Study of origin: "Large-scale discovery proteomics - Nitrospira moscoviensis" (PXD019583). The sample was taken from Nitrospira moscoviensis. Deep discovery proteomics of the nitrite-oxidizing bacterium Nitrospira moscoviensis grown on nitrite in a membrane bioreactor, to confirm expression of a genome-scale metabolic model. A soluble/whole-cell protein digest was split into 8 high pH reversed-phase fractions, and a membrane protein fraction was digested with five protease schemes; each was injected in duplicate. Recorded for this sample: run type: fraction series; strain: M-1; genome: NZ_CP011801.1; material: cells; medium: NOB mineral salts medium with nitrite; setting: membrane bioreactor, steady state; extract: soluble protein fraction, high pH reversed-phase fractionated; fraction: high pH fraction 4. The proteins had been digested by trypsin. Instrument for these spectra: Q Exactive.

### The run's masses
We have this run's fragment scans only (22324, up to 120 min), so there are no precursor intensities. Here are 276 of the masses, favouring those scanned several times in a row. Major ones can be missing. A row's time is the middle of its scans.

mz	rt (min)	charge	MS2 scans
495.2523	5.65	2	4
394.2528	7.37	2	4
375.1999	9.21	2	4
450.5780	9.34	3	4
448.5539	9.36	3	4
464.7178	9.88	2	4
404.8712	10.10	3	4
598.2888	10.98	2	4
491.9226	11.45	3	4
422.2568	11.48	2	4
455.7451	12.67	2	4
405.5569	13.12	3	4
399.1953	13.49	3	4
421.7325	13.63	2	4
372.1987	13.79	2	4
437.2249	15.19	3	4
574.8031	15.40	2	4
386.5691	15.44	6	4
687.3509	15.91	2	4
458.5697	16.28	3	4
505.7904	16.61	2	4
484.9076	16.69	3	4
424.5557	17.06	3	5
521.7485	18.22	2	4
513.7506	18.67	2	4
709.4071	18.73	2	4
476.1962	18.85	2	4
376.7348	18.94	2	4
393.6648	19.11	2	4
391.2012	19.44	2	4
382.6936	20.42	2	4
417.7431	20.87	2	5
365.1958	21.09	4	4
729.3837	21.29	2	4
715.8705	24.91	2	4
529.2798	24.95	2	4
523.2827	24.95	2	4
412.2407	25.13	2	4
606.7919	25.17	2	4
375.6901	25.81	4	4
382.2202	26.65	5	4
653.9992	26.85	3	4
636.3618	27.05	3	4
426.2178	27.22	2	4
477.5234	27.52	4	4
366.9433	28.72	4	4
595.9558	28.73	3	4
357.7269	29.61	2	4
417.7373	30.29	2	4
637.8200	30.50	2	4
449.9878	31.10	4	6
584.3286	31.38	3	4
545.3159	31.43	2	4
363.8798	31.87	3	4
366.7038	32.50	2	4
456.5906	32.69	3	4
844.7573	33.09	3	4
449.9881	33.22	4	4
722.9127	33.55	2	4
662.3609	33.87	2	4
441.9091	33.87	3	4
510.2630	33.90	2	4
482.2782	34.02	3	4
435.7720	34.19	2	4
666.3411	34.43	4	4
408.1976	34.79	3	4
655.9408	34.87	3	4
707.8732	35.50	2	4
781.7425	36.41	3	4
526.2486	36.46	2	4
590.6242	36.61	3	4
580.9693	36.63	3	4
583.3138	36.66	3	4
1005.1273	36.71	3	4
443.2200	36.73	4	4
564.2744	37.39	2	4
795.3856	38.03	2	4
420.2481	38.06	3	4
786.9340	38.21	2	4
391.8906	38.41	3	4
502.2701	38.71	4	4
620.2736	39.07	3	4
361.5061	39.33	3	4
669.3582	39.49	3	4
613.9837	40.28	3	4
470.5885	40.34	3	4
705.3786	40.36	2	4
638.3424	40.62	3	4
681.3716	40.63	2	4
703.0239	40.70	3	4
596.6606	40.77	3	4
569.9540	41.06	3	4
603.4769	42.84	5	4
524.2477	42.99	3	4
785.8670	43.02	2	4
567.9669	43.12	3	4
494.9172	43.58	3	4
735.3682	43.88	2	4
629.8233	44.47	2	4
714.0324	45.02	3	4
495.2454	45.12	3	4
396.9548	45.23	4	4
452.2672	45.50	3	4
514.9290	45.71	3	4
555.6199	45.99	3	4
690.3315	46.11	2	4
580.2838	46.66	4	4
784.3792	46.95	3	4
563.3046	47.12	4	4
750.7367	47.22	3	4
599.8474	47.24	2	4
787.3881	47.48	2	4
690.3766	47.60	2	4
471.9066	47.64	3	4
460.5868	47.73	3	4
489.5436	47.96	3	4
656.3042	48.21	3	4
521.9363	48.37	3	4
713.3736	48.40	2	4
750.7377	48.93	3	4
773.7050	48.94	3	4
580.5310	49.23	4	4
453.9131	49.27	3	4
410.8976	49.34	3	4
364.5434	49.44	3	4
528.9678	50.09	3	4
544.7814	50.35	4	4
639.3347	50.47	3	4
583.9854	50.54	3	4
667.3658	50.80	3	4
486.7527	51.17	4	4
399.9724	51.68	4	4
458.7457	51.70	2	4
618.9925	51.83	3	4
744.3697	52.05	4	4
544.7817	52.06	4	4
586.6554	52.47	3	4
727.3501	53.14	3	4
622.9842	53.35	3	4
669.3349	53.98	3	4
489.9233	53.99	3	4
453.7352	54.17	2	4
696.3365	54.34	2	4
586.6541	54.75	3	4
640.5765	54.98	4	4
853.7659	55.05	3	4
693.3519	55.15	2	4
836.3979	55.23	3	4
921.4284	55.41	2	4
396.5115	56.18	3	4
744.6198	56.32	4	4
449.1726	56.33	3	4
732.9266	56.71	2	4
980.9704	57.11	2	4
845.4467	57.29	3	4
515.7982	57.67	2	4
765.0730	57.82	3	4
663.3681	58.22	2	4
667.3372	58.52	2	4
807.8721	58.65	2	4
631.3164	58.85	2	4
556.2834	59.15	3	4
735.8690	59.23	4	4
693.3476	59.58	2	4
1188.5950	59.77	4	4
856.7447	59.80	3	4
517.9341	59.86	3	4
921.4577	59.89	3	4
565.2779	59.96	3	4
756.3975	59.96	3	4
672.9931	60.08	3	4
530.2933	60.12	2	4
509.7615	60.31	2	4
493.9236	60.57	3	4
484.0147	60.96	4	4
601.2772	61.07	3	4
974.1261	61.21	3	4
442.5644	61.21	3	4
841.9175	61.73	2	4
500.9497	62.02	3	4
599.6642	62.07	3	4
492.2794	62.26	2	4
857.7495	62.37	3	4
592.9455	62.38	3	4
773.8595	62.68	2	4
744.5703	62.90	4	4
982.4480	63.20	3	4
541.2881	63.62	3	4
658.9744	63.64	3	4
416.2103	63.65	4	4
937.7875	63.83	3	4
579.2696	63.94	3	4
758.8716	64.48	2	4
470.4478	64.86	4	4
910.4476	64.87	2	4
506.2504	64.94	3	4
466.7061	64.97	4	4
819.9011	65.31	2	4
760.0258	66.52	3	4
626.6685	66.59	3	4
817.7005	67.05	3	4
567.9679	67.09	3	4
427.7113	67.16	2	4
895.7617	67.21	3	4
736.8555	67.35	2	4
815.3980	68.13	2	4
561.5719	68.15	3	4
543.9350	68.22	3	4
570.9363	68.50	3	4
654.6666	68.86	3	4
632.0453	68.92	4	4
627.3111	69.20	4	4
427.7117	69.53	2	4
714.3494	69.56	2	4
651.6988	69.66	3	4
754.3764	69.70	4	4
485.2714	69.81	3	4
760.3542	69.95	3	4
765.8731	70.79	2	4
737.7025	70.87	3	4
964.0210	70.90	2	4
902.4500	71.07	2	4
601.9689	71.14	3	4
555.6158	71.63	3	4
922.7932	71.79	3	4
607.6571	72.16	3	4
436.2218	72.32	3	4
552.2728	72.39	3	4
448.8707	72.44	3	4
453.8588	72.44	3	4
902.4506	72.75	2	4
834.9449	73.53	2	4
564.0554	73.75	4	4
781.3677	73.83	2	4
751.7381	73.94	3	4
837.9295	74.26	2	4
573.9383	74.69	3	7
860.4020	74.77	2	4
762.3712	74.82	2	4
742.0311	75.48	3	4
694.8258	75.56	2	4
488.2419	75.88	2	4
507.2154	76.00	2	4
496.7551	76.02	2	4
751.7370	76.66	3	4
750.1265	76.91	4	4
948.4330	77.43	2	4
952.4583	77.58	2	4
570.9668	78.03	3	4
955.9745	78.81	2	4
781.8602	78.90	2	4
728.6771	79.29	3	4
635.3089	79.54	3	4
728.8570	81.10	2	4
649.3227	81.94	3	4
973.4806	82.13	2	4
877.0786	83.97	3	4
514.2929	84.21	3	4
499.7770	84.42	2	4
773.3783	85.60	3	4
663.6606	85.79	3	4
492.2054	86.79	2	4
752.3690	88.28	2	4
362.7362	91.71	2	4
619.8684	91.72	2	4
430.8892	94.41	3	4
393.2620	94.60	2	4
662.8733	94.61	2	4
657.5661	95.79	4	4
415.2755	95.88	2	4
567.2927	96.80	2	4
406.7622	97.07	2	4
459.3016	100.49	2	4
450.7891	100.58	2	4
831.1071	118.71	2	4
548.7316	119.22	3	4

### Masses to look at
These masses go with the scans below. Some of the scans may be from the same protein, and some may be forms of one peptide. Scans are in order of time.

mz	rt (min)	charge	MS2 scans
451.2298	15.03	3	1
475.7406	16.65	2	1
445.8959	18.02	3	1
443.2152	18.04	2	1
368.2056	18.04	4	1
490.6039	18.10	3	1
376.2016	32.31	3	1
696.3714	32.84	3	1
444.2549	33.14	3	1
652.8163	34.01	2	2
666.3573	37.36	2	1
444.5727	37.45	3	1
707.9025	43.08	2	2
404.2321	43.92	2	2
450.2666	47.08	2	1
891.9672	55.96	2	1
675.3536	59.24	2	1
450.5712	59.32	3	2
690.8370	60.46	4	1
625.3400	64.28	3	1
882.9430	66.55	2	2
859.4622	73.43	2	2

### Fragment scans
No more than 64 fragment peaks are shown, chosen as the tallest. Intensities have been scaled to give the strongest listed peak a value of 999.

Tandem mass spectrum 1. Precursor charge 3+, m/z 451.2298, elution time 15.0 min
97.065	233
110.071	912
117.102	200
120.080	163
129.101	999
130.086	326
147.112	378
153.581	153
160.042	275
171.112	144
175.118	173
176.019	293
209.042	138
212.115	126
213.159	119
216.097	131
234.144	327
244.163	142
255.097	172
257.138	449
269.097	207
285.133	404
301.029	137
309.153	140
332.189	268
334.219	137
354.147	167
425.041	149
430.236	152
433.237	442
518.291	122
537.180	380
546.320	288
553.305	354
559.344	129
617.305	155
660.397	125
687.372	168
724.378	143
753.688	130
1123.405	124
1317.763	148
Top hit: M(+15.99)HDHVAVITGGAK
Confidence: 99%
From: 3-oxoacyl-(Acyl-carrier-protein) reductase (fabG, A0A0K2GHN6)
Ion assignments:
* 147.112 = y1+ +K
* 332.189 = y4+ +GGA
* 433.237 = y5+ +T
* 546.320 = y6+ +I
* 537.180 = b4+
* 269.097 = b4++
* 354.147 = b6++ +VA
* 129.101 = y1-H2O+
* 130.086 = y1-NH3+
* 216.097 = int. TGG
* 110.071 = imm(H)

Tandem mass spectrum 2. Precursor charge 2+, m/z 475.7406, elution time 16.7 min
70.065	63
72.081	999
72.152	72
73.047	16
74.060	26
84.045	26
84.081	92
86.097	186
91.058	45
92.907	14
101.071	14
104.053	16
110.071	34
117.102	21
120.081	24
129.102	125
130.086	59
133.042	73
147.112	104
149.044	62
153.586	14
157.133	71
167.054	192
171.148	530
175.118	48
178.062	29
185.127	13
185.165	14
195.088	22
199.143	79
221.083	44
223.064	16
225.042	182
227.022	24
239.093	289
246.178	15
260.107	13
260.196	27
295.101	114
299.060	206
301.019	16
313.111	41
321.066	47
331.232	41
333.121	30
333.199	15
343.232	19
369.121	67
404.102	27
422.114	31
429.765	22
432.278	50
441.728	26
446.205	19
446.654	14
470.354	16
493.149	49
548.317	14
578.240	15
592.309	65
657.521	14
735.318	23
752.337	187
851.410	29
Top hit: VVC(+57.02)C(+57.02)TALK
Confidence: 99%
From: Sulfate adenylyltransferase subunit 2 (cysD, A0A0K2G762)
Ion assignments:
* 147.112 = y1+ +K
* 260.196 = y2+ +L
* 331.232 = y3+ +A
* 432.278 = y4+ +T
* 592.309 = y5+ +C(+57.02)
* 752.337 = y6+ +C(+57.02)
* 851.410 = y7+ +V
* 199.143 = b2+ +VV
* 129.102 = y1-H2O+
* 130.086 = y1-NH3+
* 735.318 = y6-NH3+
* 171.148 = a2+
* 157.133 = int. AL-CO
* 185.127 = int. AL
* 321.066 = int. C(+57.02)C(+57.02)
* 333.121 = int. C(+57.02)TA
* 404.102 = int. C(+57.02)C(+57.02)T-H2O
* 422.114 = int. C(+57.02)C(+57.02)T
* 446.205 = int. C(+57.02)TAL
* 493.149 = int. C(+57.02)C(+57.02)TA
* 72.081 = imm(V)
* 74.060 = imm(T)
* 84.081 = imm(K-NH3)
* 86.097 = imm(L/I)
* 133.042 = imm(C(cam))

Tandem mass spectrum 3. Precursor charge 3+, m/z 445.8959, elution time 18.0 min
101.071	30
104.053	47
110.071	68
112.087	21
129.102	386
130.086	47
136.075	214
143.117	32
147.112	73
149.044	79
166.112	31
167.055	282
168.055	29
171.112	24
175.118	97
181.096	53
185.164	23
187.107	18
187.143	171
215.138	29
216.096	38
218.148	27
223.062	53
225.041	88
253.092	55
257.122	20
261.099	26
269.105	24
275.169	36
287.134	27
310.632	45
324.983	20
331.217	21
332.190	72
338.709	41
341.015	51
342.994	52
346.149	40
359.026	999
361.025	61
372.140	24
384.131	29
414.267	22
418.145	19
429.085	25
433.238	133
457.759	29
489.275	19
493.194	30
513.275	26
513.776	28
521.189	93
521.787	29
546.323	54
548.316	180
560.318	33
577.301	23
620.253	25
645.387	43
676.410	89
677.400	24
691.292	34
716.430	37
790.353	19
Against scan 1, the neutral mass is about 16.00 Da lighter. The peaks in common include that scan's y1+, y4+, y5+ and y6+. Moved by the same mass, divided by the ion's charge: scan 1's b4+ to 521.189, b4++ to 261.099, b6++ to 346.149.
Top hit: MHDHVAVITGGAK
Confidence: 99%
From: 3-oxoacyl-(Acyl-carrier-protein) reductase (fabG, A0A0K2GHN6)
Ion assignments:
* 147.112 = y1+ +K
* 218.148 = y2+ +A
* 275.169 = y3+ +G
* 332.190 = y4+ +G
* 433.238 = y5+ +T
* 546.323 = y6+ +I
* 645.387 = y7+ +V
* 716.430 = y8+ +A
* 269.105 = b2+ +MH
* 384.131 = b3+ +D
* 521.189 = b4+ +H
* 261.099 = b4++
* 620.253 = b5+ +V
* 310.632 = b5++
* 691.292 = b6+ +A
* 346.149 = b6++
* 790.353 = b7+ +V
* 129.102 = y1-H2O+
* 130.086 = y1-NH3+
* 493.194 = a4+
* 216.096 = int. TGG
* 287.134 = int. TGGA
* 104.053 = imm(M)
* 110.071 = imm(H)

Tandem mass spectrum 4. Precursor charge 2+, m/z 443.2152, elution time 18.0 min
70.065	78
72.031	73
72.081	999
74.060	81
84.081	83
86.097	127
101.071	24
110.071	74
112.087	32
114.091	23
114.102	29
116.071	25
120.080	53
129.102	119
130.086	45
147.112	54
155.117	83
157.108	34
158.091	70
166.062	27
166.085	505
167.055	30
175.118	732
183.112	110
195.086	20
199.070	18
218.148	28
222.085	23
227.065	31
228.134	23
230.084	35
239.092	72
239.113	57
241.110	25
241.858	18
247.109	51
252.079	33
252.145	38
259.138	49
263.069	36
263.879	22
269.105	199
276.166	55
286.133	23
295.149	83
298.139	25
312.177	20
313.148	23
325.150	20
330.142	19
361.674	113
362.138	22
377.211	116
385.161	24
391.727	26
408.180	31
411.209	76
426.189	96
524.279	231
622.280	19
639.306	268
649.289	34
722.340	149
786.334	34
Top hit: no confident match

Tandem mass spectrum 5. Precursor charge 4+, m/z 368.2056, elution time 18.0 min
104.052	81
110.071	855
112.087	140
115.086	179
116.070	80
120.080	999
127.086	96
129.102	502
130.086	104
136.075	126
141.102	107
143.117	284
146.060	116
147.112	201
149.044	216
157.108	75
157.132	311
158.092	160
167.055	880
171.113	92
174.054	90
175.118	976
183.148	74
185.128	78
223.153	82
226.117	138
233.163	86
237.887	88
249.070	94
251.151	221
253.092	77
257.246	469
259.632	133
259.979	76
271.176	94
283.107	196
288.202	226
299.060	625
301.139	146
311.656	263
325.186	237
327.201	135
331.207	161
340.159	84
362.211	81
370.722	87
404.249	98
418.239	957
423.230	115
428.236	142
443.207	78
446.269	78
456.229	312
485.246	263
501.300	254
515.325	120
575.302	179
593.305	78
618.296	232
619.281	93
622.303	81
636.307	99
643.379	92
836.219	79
Top hit: ALHDRHPQNIIR
Confidence: 99%
From: DUF1015 domain-containing protein (NITMOv2_3738, A0A0K2GH05)
Ion assignments:
* 175.118 = y1+ +R
* 288.202 = y2+ +I
* 515.325 = y4+ +NI
* 643.379 = y5+ +Q
* 370.722 = y6++ +P
* 185.128 = b2+ +AL
* 593.305 = b5+ +HDR
* 157.108 = y1-H2O+
* 158.092 = y1-NH3+
* 271.176 = y2-NH3+
* 362.211 = y6-NH3++
* 575.302 = b5-H2O+
* 157.132 = a2+
* 340.159 = int. PQN
* 110.071 = imm(H)
* 112.087 = imm(R-NH3)

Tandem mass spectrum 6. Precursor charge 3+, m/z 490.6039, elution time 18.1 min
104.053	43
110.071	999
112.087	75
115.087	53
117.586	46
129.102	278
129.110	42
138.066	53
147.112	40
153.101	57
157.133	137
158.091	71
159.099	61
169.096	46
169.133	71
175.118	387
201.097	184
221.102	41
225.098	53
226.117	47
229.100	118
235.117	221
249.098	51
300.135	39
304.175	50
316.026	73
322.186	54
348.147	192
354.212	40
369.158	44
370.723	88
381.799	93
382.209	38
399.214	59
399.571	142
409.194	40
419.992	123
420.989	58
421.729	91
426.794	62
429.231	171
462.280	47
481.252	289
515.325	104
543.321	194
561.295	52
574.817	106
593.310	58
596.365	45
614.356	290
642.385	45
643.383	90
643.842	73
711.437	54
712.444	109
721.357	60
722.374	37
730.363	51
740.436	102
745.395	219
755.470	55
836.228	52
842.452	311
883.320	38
Same neutral mass as scan 5, at another charge and at about the same time. Shared peaks include that scan's b5+, y1+, y4+, y5+ and y6++.
Top hit: ALHDRHPQNIIR
Confidence: 99%
From: DUF1015 domain-containing protein (NITMOv2_3738, A0A0K2GH05)
Ion assignments:
* 175.118 = y1+ +R
* 515.325 = y4+ +NII
* 643.383 = y5+ +Q
* 740.436 = y6+ +P
* 370.723 = y6++
* 574.817 = y9++ +DRH
* 429.231 = y10+++ +H
* 322.186 = b3+ +ALH
* 593.310 = b5+ +DR
* 730.363 = b6+ +H
* 158.091 = y1-NH3+
* 304.175 = b3-H2O+
* 157.133 = a2+
* 409.194 = int. HDR
* 110.071 = imm(H)
* 112.087 = imm(R-NH3)
Probable second peptide in the scan: HPMAPALSR, 2+, precursor 490.26. Ions: b2+ 235.117, y5+ 543.321, y6+ 614.356, y7+ 745.395, y8+ 842.452

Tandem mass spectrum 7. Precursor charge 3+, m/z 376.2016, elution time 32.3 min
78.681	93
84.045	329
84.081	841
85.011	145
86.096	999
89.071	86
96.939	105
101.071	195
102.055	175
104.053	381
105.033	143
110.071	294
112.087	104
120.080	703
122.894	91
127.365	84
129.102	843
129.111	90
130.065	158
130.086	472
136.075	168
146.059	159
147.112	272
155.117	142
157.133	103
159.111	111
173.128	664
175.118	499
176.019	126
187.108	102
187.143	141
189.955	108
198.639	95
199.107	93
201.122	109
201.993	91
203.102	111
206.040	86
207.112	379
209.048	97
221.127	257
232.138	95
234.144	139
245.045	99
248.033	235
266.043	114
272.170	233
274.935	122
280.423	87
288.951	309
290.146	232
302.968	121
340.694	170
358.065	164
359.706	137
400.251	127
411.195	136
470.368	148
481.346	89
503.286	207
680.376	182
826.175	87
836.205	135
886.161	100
Top hit: TTFPPGTHIR
Confidence: 65%
From: Sulfate adenylyltransferase subunit 2 (cysD, A0A0K2G762), if the peptide is right
Ion assignments:
* 175.118 = y1+ +R
* 680.376 = y6+
* 340.694 = y6++
* 203.102 = b2+ +TT
* 411.195 = b8-H2O++
* 86.096 = imm(L/I)
* 110.071 = imm(H)
* 112.087 = imm(R-NH3)
* 120.080 = imm(F)

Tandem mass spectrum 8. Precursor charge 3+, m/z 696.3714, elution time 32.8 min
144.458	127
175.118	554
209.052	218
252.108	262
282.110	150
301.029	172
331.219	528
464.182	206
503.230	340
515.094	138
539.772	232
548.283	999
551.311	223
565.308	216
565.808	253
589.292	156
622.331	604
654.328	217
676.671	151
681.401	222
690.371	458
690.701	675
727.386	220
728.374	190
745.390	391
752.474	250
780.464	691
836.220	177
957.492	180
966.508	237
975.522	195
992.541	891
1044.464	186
Top hit: RPAATLAVPDHNVPTTDRR
Confidence: 90%
From: 3-isopropylmalate dehydratase large subunit (leuC, A0A0K2GK01)
Ion assignments:
* 175.118 = y1+ +R
* 331.219 = y2+ +R
* 745.390 = y6+
* 548.283 = y9++ +HNV
* 654.328 = y11++ +PD
* 681.401 = b7+
* 780.464 = b8+ +V
* 992.541 = b10+ +PD
* 565.308 = b11++ +H
* 622.331 = b12++ +N
* 727.386 = y6-H2O+
* 728.374 = y6-NH3+
* 539.772 = y9-NH3++
* 957.492 = y18-NH3++
* 975.522 = b10-NH3+
* 752.474 = a8+
* 690.371 = p-H2O+++
* 690.701 = p-NH3+++
* 252.108 = int. HN
* 565.808 = b11++ isotope

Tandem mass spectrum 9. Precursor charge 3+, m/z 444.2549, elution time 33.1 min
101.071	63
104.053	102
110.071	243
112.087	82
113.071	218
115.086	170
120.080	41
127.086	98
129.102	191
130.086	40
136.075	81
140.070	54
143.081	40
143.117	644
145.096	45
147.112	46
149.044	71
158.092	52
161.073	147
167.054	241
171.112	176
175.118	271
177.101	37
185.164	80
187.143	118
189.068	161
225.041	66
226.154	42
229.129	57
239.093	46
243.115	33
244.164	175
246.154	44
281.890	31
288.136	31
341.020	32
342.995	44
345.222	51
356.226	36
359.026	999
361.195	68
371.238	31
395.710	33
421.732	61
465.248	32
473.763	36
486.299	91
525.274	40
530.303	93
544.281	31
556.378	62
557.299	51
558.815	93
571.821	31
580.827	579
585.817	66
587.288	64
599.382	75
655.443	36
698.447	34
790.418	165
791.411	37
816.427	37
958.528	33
Top hit: AVTLRPNYAVAR
Confidence: 99%
From: Uncharacterized protein (NITMOv2_0210, A0A0K2G711)
Ion assignments:
* 175.118 = y1+ +R
* 246.154 = y2+ +A
* 345.222 = y3+ +V
* 790.418 = y7+
* 395.710 = y7++
* 473.763 = y8++ +R
* 530.303 = y9++ +L
* 580.827 = y10++ +T
* 171.112 = b2+ +AV
* 158.092 = y1-NH3+
* 229.129 = y2-NH3+
* 465.248 = y8-NH3++
* 571.821 = y10-H2O++
* 143.117 = a2+
* 244.164 = a3+
* 371.238 = int. TLR
* 112.087 = imm(R-NH3)
* 136.075 = imm(Y)

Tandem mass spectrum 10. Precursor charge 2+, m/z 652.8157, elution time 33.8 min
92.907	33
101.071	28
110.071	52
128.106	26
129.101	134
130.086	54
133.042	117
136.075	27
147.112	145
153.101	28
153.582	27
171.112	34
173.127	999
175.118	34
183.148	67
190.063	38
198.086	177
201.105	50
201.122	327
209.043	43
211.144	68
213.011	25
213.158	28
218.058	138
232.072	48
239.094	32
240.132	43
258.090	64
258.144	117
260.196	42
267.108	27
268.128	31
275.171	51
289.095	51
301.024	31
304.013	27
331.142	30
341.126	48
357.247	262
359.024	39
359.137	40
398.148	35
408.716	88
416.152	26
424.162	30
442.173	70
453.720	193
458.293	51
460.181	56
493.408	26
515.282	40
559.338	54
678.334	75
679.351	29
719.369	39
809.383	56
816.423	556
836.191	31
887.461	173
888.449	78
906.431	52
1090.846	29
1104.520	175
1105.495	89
Top hit: SLGC(+57.02)APC(+57.02)TTPIK
Confidence: 99%
From: Sulfate adenylyltransferase subunit 2 (cysD, A0A0K2G762)
Ion assignments:
* 147.112 = y1+ +K
* 260.196 = y2+ +I
* 357.247 = y3+ +P
* 458.293 = y4+ +T
* 559.338 = y5+ +T
* 719.369 = y6+ +C(+57.02)
* 816.423 = y7+ +P
* 408.716 = y7++
* 887.461 = y8+ +A
* 1104.520 = y10+ +GC(+57.02)
* 201.122 = b2+ +SL
* 258.144 = b3+ +G
* 129.101 = y1-H2O+
* 130.086 = y1-NH3+
* 240.132 = b3-H2O+
* 173.127 = a2+
* 171.112 = int. LG
* 183.148 = int. PI-CO
* 190.063 = int. GC(+57.02)-CO
* 211.144 = int. PI
* 218.058 = int. GC(+57.02)
* 232.072 = int. C(+57.02)A
* 258.090 = int. PC(+57.02)
* 289.095 = int. GC(+57.02)A
* 331.142 = int. LGC(+57.02)
* 341.126 = int. PC(+57.02)T-H2O
* 359.137 = int. PC(+57.02)T
* 460.181 = int. PC(+57.02)TT
* 133.042 = imm(C(cam))

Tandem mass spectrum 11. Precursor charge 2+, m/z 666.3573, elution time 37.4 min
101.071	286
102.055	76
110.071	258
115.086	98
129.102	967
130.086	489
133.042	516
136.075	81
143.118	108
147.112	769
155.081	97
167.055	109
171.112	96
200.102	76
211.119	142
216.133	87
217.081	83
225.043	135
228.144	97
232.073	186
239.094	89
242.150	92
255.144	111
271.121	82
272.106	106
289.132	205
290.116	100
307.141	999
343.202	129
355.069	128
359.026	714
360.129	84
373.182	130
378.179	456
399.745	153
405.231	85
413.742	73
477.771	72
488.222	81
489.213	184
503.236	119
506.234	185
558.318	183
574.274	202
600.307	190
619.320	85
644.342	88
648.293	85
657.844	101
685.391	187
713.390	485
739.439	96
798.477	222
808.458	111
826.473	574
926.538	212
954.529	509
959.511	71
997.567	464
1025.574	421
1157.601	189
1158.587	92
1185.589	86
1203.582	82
Top hit: TDRLNLLQAC(+57.02)K
Confidence: 99%
From: DUF1015 domain-containing protein (NITMOv2_3738, A0A0K2GH05)
Ion assignments:
* 147.112 = y1+ +K
* 307.141 = y2+ +C(+57.02)
* 378.179 = y3+ +A
* 506.234 = y4+ +Q
* 619.320 = y5+ +L
* 558.318 = y9++
* 217.081 = b2+ +TD
* 373.182 = b3+ +R
* 600.307 = b5+ +LN
* 713.390 = b6+ +L
* 826.473 = b7+ +L
* 413.742 = b7++
* 954.529 = b8+ +Q
* 477.771 = b8++
* 1025.574 = b9+ +A
* 1185.589 = b10+ +C(+57.02)
* 129.102 = y1-H2O+
* 130.086 = y1-NH3+
* 289.132 = y2-H2O+
* 290.116 = y2-NH3+
* 489.213 = y4-NH3+
* 808.458 = b7-H2O+
* 405.231 = b7-NH3++
* 685.391 = a6+
* 798.477 = a7+
* 926.538 = a8+
* 997.567 = a9+
* 1157.601 = a10+
* 657.844 = p-NH3++
* 200.102 = int. QA
* 232.073 = int. AC(+57.02)
* 242.150 = int. LQ
* 360.129 = int. QAC(+57.02)
* 101.071 = imm(Q)
* 133.042 = imm(C(cam))

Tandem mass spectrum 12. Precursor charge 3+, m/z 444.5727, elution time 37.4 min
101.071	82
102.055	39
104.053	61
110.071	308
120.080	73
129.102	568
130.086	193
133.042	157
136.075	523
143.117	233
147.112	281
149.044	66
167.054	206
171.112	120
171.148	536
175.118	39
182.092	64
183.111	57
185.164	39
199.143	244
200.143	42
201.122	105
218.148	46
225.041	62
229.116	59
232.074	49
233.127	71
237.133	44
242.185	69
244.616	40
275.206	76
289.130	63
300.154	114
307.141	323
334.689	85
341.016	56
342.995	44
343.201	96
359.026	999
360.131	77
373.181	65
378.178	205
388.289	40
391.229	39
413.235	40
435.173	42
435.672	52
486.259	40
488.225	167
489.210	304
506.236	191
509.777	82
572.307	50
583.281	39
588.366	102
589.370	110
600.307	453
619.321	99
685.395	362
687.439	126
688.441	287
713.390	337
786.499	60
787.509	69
Same neutral mass as scan 11, in a different charge state and at about the same time. Recurring here: that scan's b3+, b5+, b6+, y1+, y2+, y3+, y4+ and y5+.
Top hit: TDRLNLLQAC(+57.02)K
Confidence: 99%
From: DUF1015 domain-containing protein (NITMOv2_3738, A0A0K2GH05)
Ion assignments:
* 147.112 = y1+ +K
* 307.141 = y2+ +C(+57.02)
* 378.178 = y3+ +A
* 506.236 = y4+ +Q
* 619.321 = y5+ +L
* 373.181 = b3+ +TDR
* 486.259 = b4+ +L
* 600.307 = b5+ +N
* 713.390 = b6+ +L
* 129.102 = y1-H2O+
* 130.086 = y1-NH3+
* 289.130 = y2-H2O+
* 488.225 = y4-H2O+
* 489.210 = y4-NH3+
* 583.281 = b5-NH3+
* 685.395 = a6+
* 360.131 = int. QAC(+57.02)
* 101.071 = imm(Q)
* 133.042 = imm(C(cam))

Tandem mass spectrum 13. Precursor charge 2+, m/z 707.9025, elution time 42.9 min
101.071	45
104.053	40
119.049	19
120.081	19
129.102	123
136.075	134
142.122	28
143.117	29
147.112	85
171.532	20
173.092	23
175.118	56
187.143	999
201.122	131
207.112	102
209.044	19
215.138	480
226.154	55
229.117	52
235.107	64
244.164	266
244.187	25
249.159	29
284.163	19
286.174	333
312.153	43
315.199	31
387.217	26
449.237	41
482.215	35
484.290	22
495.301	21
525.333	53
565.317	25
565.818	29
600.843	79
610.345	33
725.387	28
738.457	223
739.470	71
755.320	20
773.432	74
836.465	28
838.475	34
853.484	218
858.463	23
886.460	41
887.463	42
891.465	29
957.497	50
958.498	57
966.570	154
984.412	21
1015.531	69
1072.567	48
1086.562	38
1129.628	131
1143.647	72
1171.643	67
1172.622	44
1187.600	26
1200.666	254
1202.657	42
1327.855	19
Top hit: TIAYIDGRPLAPK
Confidence: 99%
From: 3-isopropylmalate dehydratase large subunit (leuC, A0A0K2GK01)
Ion assignments:
* 147.112 = y1+ +K
* 244.164 = y2+ +P
* 315.199 = y3+ +A
* 525.333 = y5+ +PL
* 738.457 = y7+ +GR
* 853.484 = y8+ +D
* 966.570 = y9+ +I
* 1129.628 = y10+ +Y
* 565.317 = y10++
* 1200.666 = y11+ +A
* 600.843 = y11++
* 215.138 = b2+ +TI
* 286.174 = b3+ +A
* 449.237 = b4+ +Y
* 1171.643 = b11+
* 129.102 = y1-H2O+
* 226.154 = y2-H2O+
* 836.465 = y8-NH3+
* 187.143 = a2+
* 1143.647 = a11+
* 201.122 = int. ID-CO
* 207.112 = int. AY-CO
* 229.117 = int. ID
* 235.107 = int. AY
* 136.075 = imm(Y)
* 565.818 = y10++ isotope

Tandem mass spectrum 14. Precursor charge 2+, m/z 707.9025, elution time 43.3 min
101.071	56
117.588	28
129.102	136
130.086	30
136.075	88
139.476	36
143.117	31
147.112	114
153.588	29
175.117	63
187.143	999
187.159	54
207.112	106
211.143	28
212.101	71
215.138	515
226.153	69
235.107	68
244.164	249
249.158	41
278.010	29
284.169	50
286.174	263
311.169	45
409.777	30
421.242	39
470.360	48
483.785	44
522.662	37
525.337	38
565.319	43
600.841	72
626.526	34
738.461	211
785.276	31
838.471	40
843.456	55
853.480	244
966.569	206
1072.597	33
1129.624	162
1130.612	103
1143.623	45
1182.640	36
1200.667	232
Same precursor as scan 13 and at about the same time. The peaks in common include that scan's y5+, y7+, y8+, y9+, y10+, y10++, y11+ and y11++.
Top hit: TIAYIDGRPLAPK
Confidence: 99%
From: 3-isopropylmalate dehydratase large subunit (leuC, A0A0K2GK01)
Ion assignments:
* 147.112 = y1+ +K
* 244.164 = y2+ +P
* 525.337 = y5+ +PLA
* 738.461 = y7+ +GR
* 853.480 = y8+ +D
* 966.569 = y9+ +I
* 483.785 = y9++
* 1129.624 = y10+ +Y
* 565.319 = y10++
* 1200.667 = y11+ +A
* 600.841 = y11++
* 215.138 = b2+ +TI
* 286.174 = b3+ +A
* 129.102 = y1-H2O+
* 130.086 = y1-NH3+
* 226.153 = y2-H2O+
* 187.143 = a2+
* 207.112 = int. AY-CO
* 211.143 = int. PL
* 235.107 = int. AY
* 136.075 = imm(Y)

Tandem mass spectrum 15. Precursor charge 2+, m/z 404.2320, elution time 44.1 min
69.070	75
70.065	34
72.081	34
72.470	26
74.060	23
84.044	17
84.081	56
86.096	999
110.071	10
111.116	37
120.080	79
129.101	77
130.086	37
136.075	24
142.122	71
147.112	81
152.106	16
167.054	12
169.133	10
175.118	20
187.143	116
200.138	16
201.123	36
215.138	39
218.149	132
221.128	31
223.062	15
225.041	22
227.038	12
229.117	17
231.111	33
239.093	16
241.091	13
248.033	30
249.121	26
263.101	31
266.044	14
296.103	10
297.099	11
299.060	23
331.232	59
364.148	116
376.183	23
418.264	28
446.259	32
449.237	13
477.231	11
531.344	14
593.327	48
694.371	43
Top hit: ITFDIAK
Confidence: 99%
From: Dihydroxy-acid dehydratase (ilvD, A0A0K2GGT9)
Ion assignments:
* 147.112 = y1+ +K
* 218.149 = y2+ +A
* 331.232 = y3+ +I
* 446.259 = y4+ +D
* 593.327 = y5+ +F
* 694.371 = y6+ +T
* 215.138 = b2+ +IT
* 477.231 = b4+ +FD
* 129.101 = y1-H2O+
* 130.086 = y1-NH3+
* 200.138 = y2-H2O+
* 201.123 = y2-NH3+
* 187.143 = a2+
* 449.237 = a4+
* 221.128 = int. TF-CO
* 229.117 = int. DI
* 231.111 = int. TF-H2O
* 249.121 = int. TF
* 263.101 = int. FD
* 364.148 = int. TFD
* 376.183 = int. FDI
* 74.060 = imm(T)
* 84.081 = imm(K-NH3)
* 86.096 = imm(L/I)
* 120.080 = imm(F)

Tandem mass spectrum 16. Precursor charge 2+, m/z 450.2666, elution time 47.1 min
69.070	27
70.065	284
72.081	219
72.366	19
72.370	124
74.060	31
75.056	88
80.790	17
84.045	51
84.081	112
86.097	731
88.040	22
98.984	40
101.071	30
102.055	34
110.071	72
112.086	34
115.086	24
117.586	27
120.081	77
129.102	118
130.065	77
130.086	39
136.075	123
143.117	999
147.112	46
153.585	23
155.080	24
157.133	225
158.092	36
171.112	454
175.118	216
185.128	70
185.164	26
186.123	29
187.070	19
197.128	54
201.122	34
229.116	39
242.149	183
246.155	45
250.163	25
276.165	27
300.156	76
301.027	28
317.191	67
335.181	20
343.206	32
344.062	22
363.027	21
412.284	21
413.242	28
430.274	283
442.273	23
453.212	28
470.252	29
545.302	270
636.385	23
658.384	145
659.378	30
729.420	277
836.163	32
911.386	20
Top hit: GIALDLAAR
Confidence: 99%
From: 3-oxoacyl-(Acyl-carrier-protein) reductase (fabG, A0A0K2GHN6)
Ion assignments:
* 175.118 = y1+ +R
* 246.155 = y2+ +A
* 317.191 = y3+ +A
* 430.274 = y4+ +L
* 545.302 = y5+ +D
* 658.384 = y6+ +L
* 729.420 = y7+ +A
* 171.112 = b2+ +GI
* 242.149 = b3+ +A
* 158.092 = y1-NH3+
* 413.242 = y8-NH3++
* 143.117 = a2+
* 157.133 = int. IA-CO
* 185.128 = int. IA
* 201.122 = int. LD-CO
* 229.116 = int. LD
* 300.156 = int. ALD
* 86.097 = imm(L/I)
* 88.040 = imm(D)
* 112.086 = imm(R-NH3)

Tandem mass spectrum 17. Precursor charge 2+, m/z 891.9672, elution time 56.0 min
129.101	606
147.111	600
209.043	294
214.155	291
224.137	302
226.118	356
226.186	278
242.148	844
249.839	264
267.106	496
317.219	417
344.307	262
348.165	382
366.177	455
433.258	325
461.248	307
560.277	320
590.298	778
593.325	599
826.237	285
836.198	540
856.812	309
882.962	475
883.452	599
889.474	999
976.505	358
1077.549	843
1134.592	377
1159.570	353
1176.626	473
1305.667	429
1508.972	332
Top hit: QLVHEVTSPQAFEGLK
Confidence: 99%
From: 3-isopropylmalate dehydratase large subunit (leuC, A0A0K2GK01)
Ion assignments:
* 147.111 = y1+ +K
* 317.219 = y3+ +GL
* 593.325 = y5+ +FE
* 889.474 = y8+ +PQA
* 976.505 = y9+ +S
* 1077.549 = y10+ +T
* 1176.626 = y11+ +V
* 1305.667 = y12+ +E
* 242.148 = b2+ +QL
* 129.101 = y1-H2O+
* 224.137 = b2-H2O+
* 461.248 = b4-NH3+
* 590.298 = b5-NH3+
* 214.155 = a2+
* 882.962 = p-H2O++
* 883.452 = p-NH3++
* 226.118 = int. PQ
* 267.106 = int. HE
* 348.165 = int. VHE-H2O
* 366.177 = int. VHE

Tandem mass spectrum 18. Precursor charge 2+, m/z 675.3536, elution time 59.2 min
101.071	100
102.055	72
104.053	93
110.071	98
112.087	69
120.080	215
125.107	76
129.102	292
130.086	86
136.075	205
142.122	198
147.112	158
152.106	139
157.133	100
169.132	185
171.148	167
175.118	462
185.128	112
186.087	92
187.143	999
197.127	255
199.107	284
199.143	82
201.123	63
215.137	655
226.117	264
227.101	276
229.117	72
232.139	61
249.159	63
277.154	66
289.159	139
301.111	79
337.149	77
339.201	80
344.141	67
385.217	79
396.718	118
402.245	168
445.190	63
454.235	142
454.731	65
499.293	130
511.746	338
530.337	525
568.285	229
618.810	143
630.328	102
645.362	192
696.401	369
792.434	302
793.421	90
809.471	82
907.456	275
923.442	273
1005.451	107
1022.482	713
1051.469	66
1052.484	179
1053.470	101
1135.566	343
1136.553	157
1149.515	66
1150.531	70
Top hit: LTIDDFDKINR
Confidence: 99%
From: Dihydroxy-acid dehydratase (ilvD, A0A0K2GGT9)
Ion assignments:
* 175.118 = y1+ +R
* 289.159 = y2+ +N
* 402.245 = y3+ +I
* 530.337 = y4+ +K
* 645.362 = y5+ +D
* 792.434 = y6+ +F
* 396.718 = y6++
* 907.456 = y7+ +D
* 454.235 = y7++
* 1022.482 = y8+ +D
* 511.746 = y8++
* 1135.566 = y9+ +I
* 568.285 = y9++
* 618.810 = y10++ +T
* 215.137 = b2+ +LT
* 385.217 = y3-NH3+
* 1005.451 = y8-NH3+
* 197.127 = b2-H2O+
* 187.143 = a2+
* 201.123 = int. ID-CO
* 229.117 = int. ID
* 344.141 = int. IDD
* 445.190 = int. TIDD
* 112.087 = imm(R-NH3)
* 120.080 = imm(F)

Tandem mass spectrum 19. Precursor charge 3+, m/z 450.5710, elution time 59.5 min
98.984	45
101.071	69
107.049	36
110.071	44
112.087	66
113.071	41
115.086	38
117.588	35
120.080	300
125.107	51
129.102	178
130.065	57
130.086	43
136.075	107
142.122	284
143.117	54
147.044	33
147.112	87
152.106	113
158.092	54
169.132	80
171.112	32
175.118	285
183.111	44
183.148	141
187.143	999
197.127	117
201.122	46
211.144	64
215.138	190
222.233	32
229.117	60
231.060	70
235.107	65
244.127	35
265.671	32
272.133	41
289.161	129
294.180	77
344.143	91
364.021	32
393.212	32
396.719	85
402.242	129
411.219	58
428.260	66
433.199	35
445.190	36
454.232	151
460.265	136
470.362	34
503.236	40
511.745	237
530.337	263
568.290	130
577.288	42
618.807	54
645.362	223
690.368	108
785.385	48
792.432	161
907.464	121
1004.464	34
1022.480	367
The same neutral mass as scan 18, at another charge and at about the same time. Shared peaks include scan 18's y6+, y6++, y7+, y7++, y8+, y8++, y9++ and y10++.
Top hit: LTIDDFDKINR
Confidence: 99%
From: Dihydroxy-acid dehydratase (ilvD, A0A0K2GGT9)
Ion assignments:
* 175.118 = y1+ +R
* 289.161 = y2+ +N
* 402.242 = y3+ +I
* 530.337 = y4+ +K
* 265.671 = y4++
* 645.362 = y5+ +D
* 792.432 = y6+ +F
* 396.719 = y6++
* 907.464 = y7+ +D
* 454.232 = y7++
* 1022.480 = y8+ +D
* 511.745 = y8++
* 568.290 = y9++ +I
* 618.807 = y10++ +T
* 215.138 = b2+ +LT
* 158.092 = y1-NH3+
* 272.133 = y2-NH3+
* 1004.464 = y8-H2O+
* 503.236 = y8-NH3++
* 197.127 = b2-H2O+
* 187.143 = a2+
* 201.122 = int. ID-CO
* 229.117 = int. ID
* 231.060 = int. DD
* 244.127 = int. DK
* 344.143 = int. IDD
* 445.190 = int. TIDD
* 112.087 = imm(R-NH3)
* 120.080 = imm(F)

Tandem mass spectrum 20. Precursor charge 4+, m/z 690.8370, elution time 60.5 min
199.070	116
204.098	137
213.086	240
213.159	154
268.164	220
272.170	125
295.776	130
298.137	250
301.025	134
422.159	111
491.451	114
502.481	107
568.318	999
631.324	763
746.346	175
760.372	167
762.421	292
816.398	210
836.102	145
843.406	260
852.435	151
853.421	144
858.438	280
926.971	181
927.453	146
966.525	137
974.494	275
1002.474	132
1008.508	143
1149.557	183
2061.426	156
Top hit: DAQPAVYYHTIEYRVPSSDPQAPR
Confidence: 60%
From: DUF1015 domain-containing protein (NITMOv2_3738, A0A0K2GH05), if the peptide is right
Ion assignments:
* 272.170 = y2+ +PR
* 568.318 = y5+ +PQA
* 858.438 = y15++
* 926.971 = y16++ +H
* 1008.508 = y17++ +Y
* 268.164 = int. PAV

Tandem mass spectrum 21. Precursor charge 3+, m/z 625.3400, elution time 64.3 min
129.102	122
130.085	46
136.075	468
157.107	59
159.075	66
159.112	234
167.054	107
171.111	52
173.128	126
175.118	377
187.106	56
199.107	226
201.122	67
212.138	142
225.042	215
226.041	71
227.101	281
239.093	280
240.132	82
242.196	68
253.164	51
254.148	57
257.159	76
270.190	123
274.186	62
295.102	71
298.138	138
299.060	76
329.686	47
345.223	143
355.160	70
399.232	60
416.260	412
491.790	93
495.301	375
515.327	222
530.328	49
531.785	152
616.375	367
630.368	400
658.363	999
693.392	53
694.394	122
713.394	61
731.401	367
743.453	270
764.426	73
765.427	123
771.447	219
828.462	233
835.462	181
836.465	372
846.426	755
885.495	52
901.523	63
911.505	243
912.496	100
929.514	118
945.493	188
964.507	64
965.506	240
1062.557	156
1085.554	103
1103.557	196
Top hit: RIPAGYIGTVDDTVAAVR
Confidence: 99%
From: 3-oxoacyl-(Acyl-carrier-protein) reductase (fabG, A0A0K2GHN6)
Ion assignments:
* 175.118 = y1+ +R
* 274.186 = y2+ +V
* 345.223 = y3+ +A
* 416.260 = y4+ +A
* 515.327 = y5+ +V
* 616.375 = y6+ +T
* 731.401 = y7+ +D
* 846.426 = y8+ +D
* 945.493 = y9+ +V
* 1103.557 = y11+ +GT
* 270.190 = b2+ +RI
* 495.301 = b5+ +PAG
* 658.363 = b6+ +Y
* 329.686 = b6++
* 771.447 = b7+ +I
* 828.462 = b8+ +G
* 929.514 = b9+ +T
* 157.107 = y1-H2O+
* 257.159 = y2-NH3+
* 399.232 = y4-NH3+
* 713.394 = y7-H2O+
* 1085.554 = y11-H2O+
* 253.164 = b2-NH3+
* 911.505 = b9-H2O+
* 912.496 = b9-NH3+
* 242.196 = a2+
* 630.368 = a6+
* 743.453 = a7+
* 901.523 = a9+
* 159.075 = int. GT
* 171.111 = int. IG
* 173.128 = int. TV-CO
* 201.122 = int. TV
* 136.075 = imm(Y)

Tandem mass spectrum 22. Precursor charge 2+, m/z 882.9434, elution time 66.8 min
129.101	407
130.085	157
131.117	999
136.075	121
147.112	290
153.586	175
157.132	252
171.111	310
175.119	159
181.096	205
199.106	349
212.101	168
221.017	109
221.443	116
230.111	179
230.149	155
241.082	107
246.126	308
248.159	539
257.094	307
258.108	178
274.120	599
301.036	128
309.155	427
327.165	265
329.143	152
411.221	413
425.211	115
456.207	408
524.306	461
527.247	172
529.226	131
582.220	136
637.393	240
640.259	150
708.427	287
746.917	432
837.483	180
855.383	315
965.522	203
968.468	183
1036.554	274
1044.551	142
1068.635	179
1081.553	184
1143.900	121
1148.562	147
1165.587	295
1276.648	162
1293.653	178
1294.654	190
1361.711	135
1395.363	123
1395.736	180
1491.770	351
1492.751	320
Top hit: LC(+57.02)PTQEAQEAILYTK
Confidence: 99%
From: DUF1015 domain-containing protein (NITMOv2_3738, A0A0K2GH05)
Ion assignments:
* 147.112 = y1+ +K
* 248.159 = y2+ +T
* 411.221 = y3+ +Y
* 524.306 = y4+ +L
* 637.393 = y5+ +I
* 708.427 = y6+ +A
* 837.483 = y7+ +E
* 965.522 = y8+ +Q
* 1036.554 = y9+ +A
* 1165.587 = y10+ +E
* 1293.653 = y11+ +Q
* 1491.770 = y13+ +PT
* 274.120 = b2+ +LC(+57.02)
* 129.101 = y1-H2O+
* 130.085 = y1-NH3+
* 230.149 = y2-H2O+
* 1148.562 = y10-NH3+
* 1276.648 = y11-NH3+
* 246.126 = a2+
* 309.155 = int. PTQ-H2O
* 327.165 = int. PTQ
* 329.143 = int. QEA
* 456.207 = int. PTQE
* 136.075 = imm(Y)
* 1294.654 = y11+ isotope

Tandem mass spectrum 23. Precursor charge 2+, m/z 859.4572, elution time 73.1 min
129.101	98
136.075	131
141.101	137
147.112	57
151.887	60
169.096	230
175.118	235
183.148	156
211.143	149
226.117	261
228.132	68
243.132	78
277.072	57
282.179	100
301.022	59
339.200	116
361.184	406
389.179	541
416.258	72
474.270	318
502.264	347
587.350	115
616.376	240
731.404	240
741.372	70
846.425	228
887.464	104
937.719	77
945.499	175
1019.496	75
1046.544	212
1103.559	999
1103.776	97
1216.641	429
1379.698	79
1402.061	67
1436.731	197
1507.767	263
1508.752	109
Against scan 21, this peptide measures about 156.10 Da lighter. Shared peaks include scan 21's y1+, y4+, y6+, y7+, y8+, y9+ and y11+. Shifted by that mass: that scan's b5+ to 339.200 (b4+ here), b6+ to 502.264 (b5+ here).
Top hit: IPAGYIGTVDDTVAAVR
Confidence: 99%
From: 3-oxoacyl-(Acyl-carrier-protein) reductase (fabG, A0A0K2GHN6)
Ion assignments:
* 175.118 = y1+ +R
* 416.258 = y4+ +AAV
* 616.376 = y6+ +TV
* 731.404 = y7+ +D
* 846.425 = y8+ +D
* 945.499 = y9+ +V
* 1046.544 = y10+ +T
* 1103.559 = y11+ +G
* 1216.641 = y12+ +I
* 1379.698 = y13+ +Y
* 1436.731 = y14+ +G
* 1507.767 = y15+ +A
* 211.143 = b2+ +IP
* 282.179 = b3+ +A
* 339.200 = b4+ +G
* 502.264 = b5+ +Y
* 183.148 = a2+
* 474.270 = a5+
* 141.101 = int. PA-CO
* 169.096 = int. PA
* 226.117 = int. PAG
* 389.179 = int. PAGY
* 136.075 = imm(Y)

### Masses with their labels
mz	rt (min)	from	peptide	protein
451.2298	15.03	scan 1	M(+15.99)HDHVAVITGGAK	fabG
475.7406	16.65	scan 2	VVC(+57.02)C(+57.02)TALK	cysD
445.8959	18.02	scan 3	MHDHVAVITGGAK	fabG
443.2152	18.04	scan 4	unknown	-
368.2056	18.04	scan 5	ALHDRHPQNIIR	DUF1015 domain-containing protein (A0A0K2GH05)
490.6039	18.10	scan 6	ALHDRHPQNIIR	DUF1015 domain-containing protein (A0A0K2GH05)
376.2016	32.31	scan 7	TTFPPGTHIR (uncertain)	cysD, if the peptide is right
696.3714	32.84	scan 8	RPAATLAVPDHNVPTTDRR	leuC
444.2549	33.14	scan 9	AVTLRPNYAVAR	Uncharacterized protein (A0A0K2G711)
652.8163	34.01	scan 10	SLGC(+57.02)APC(+57.02)TTPIK	cysD
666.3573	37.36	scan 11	TDRLNLLQAC(+57.02)K	DUF1015 domain-containing protein (A0A0K2GH05)
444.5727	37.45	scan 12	TDRLNLLQAC(+57.02)K	DUF1015 domain-containing protein (A0A0K2GH05)
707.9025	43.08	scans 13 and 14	TIAYIDGRPLAPK	leuC
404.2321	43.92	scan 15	ITFDIAK	ilvD
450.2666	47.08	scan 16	GIALDLAAR	fabG
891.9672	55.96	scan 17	QLVHEVTSPQAFEGLK	leuC
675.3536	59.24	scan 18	LTIDDFDKINR	ilvD
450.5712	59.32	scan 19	LTIDDFDKINR	ilvD
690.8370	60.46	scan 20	DAQPAVYYHTIEYRVPSSDPQAPR (uncertain)	DUF1015 domain-containing protein (A0A0K2GH05), if the peptide is right
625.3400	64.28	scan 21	RIPAGYIGTVDDTVAAVR	fabG
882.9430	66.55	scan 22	LC(+57.02)PTQEAQEAILYTK	DUF1015 domain-containing protein (A0A0K2GH05)
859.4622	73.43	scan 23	IPAGYIGTVDDTVAAVR	fabG

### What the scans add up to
- Scans 1, 3, 16, 21 and 23: 4 peptides of 3-oxoacyl-(Acyl-carrier-protein) reductase (fabG, A0A0K2GHN6). These scans cover residues 1-13, 18-26 and 204-221 of its 244 residues.
- Scans 2 and 10: 2 peptides of Sulfate adenylyltransferase subunit 2 (cysD, A0A0K2G762). These scans cover residues 101-108 and 213-224 of its 265 residues. Scan 7 may belong here too.
- Scans 5, 6, 11, 12 and 22: 3 peptides of DUF1015 domain-containing protein (NITMOv2_3738, A0A0K2GH05). These scans cover residues 38-49, 140-150 and 366-380 of its 440 residues. Scan 20 may belong here too.
- Scans 8, 13, 14 and 17: 3 peptides of 3-isopropylmalate dehydratase large subunit (leuC, A0A0K2GK01). These scans cover residues 31-46, 54-72 and 240-252 of its 467 residues.
- Scans 15, 18 and 19: 2 peptides of Dihydroxy-acid dehydratase (ilvD, A0A0K2GGT9). These scans cover residues 291-301 and 503-509 of its 557 residues.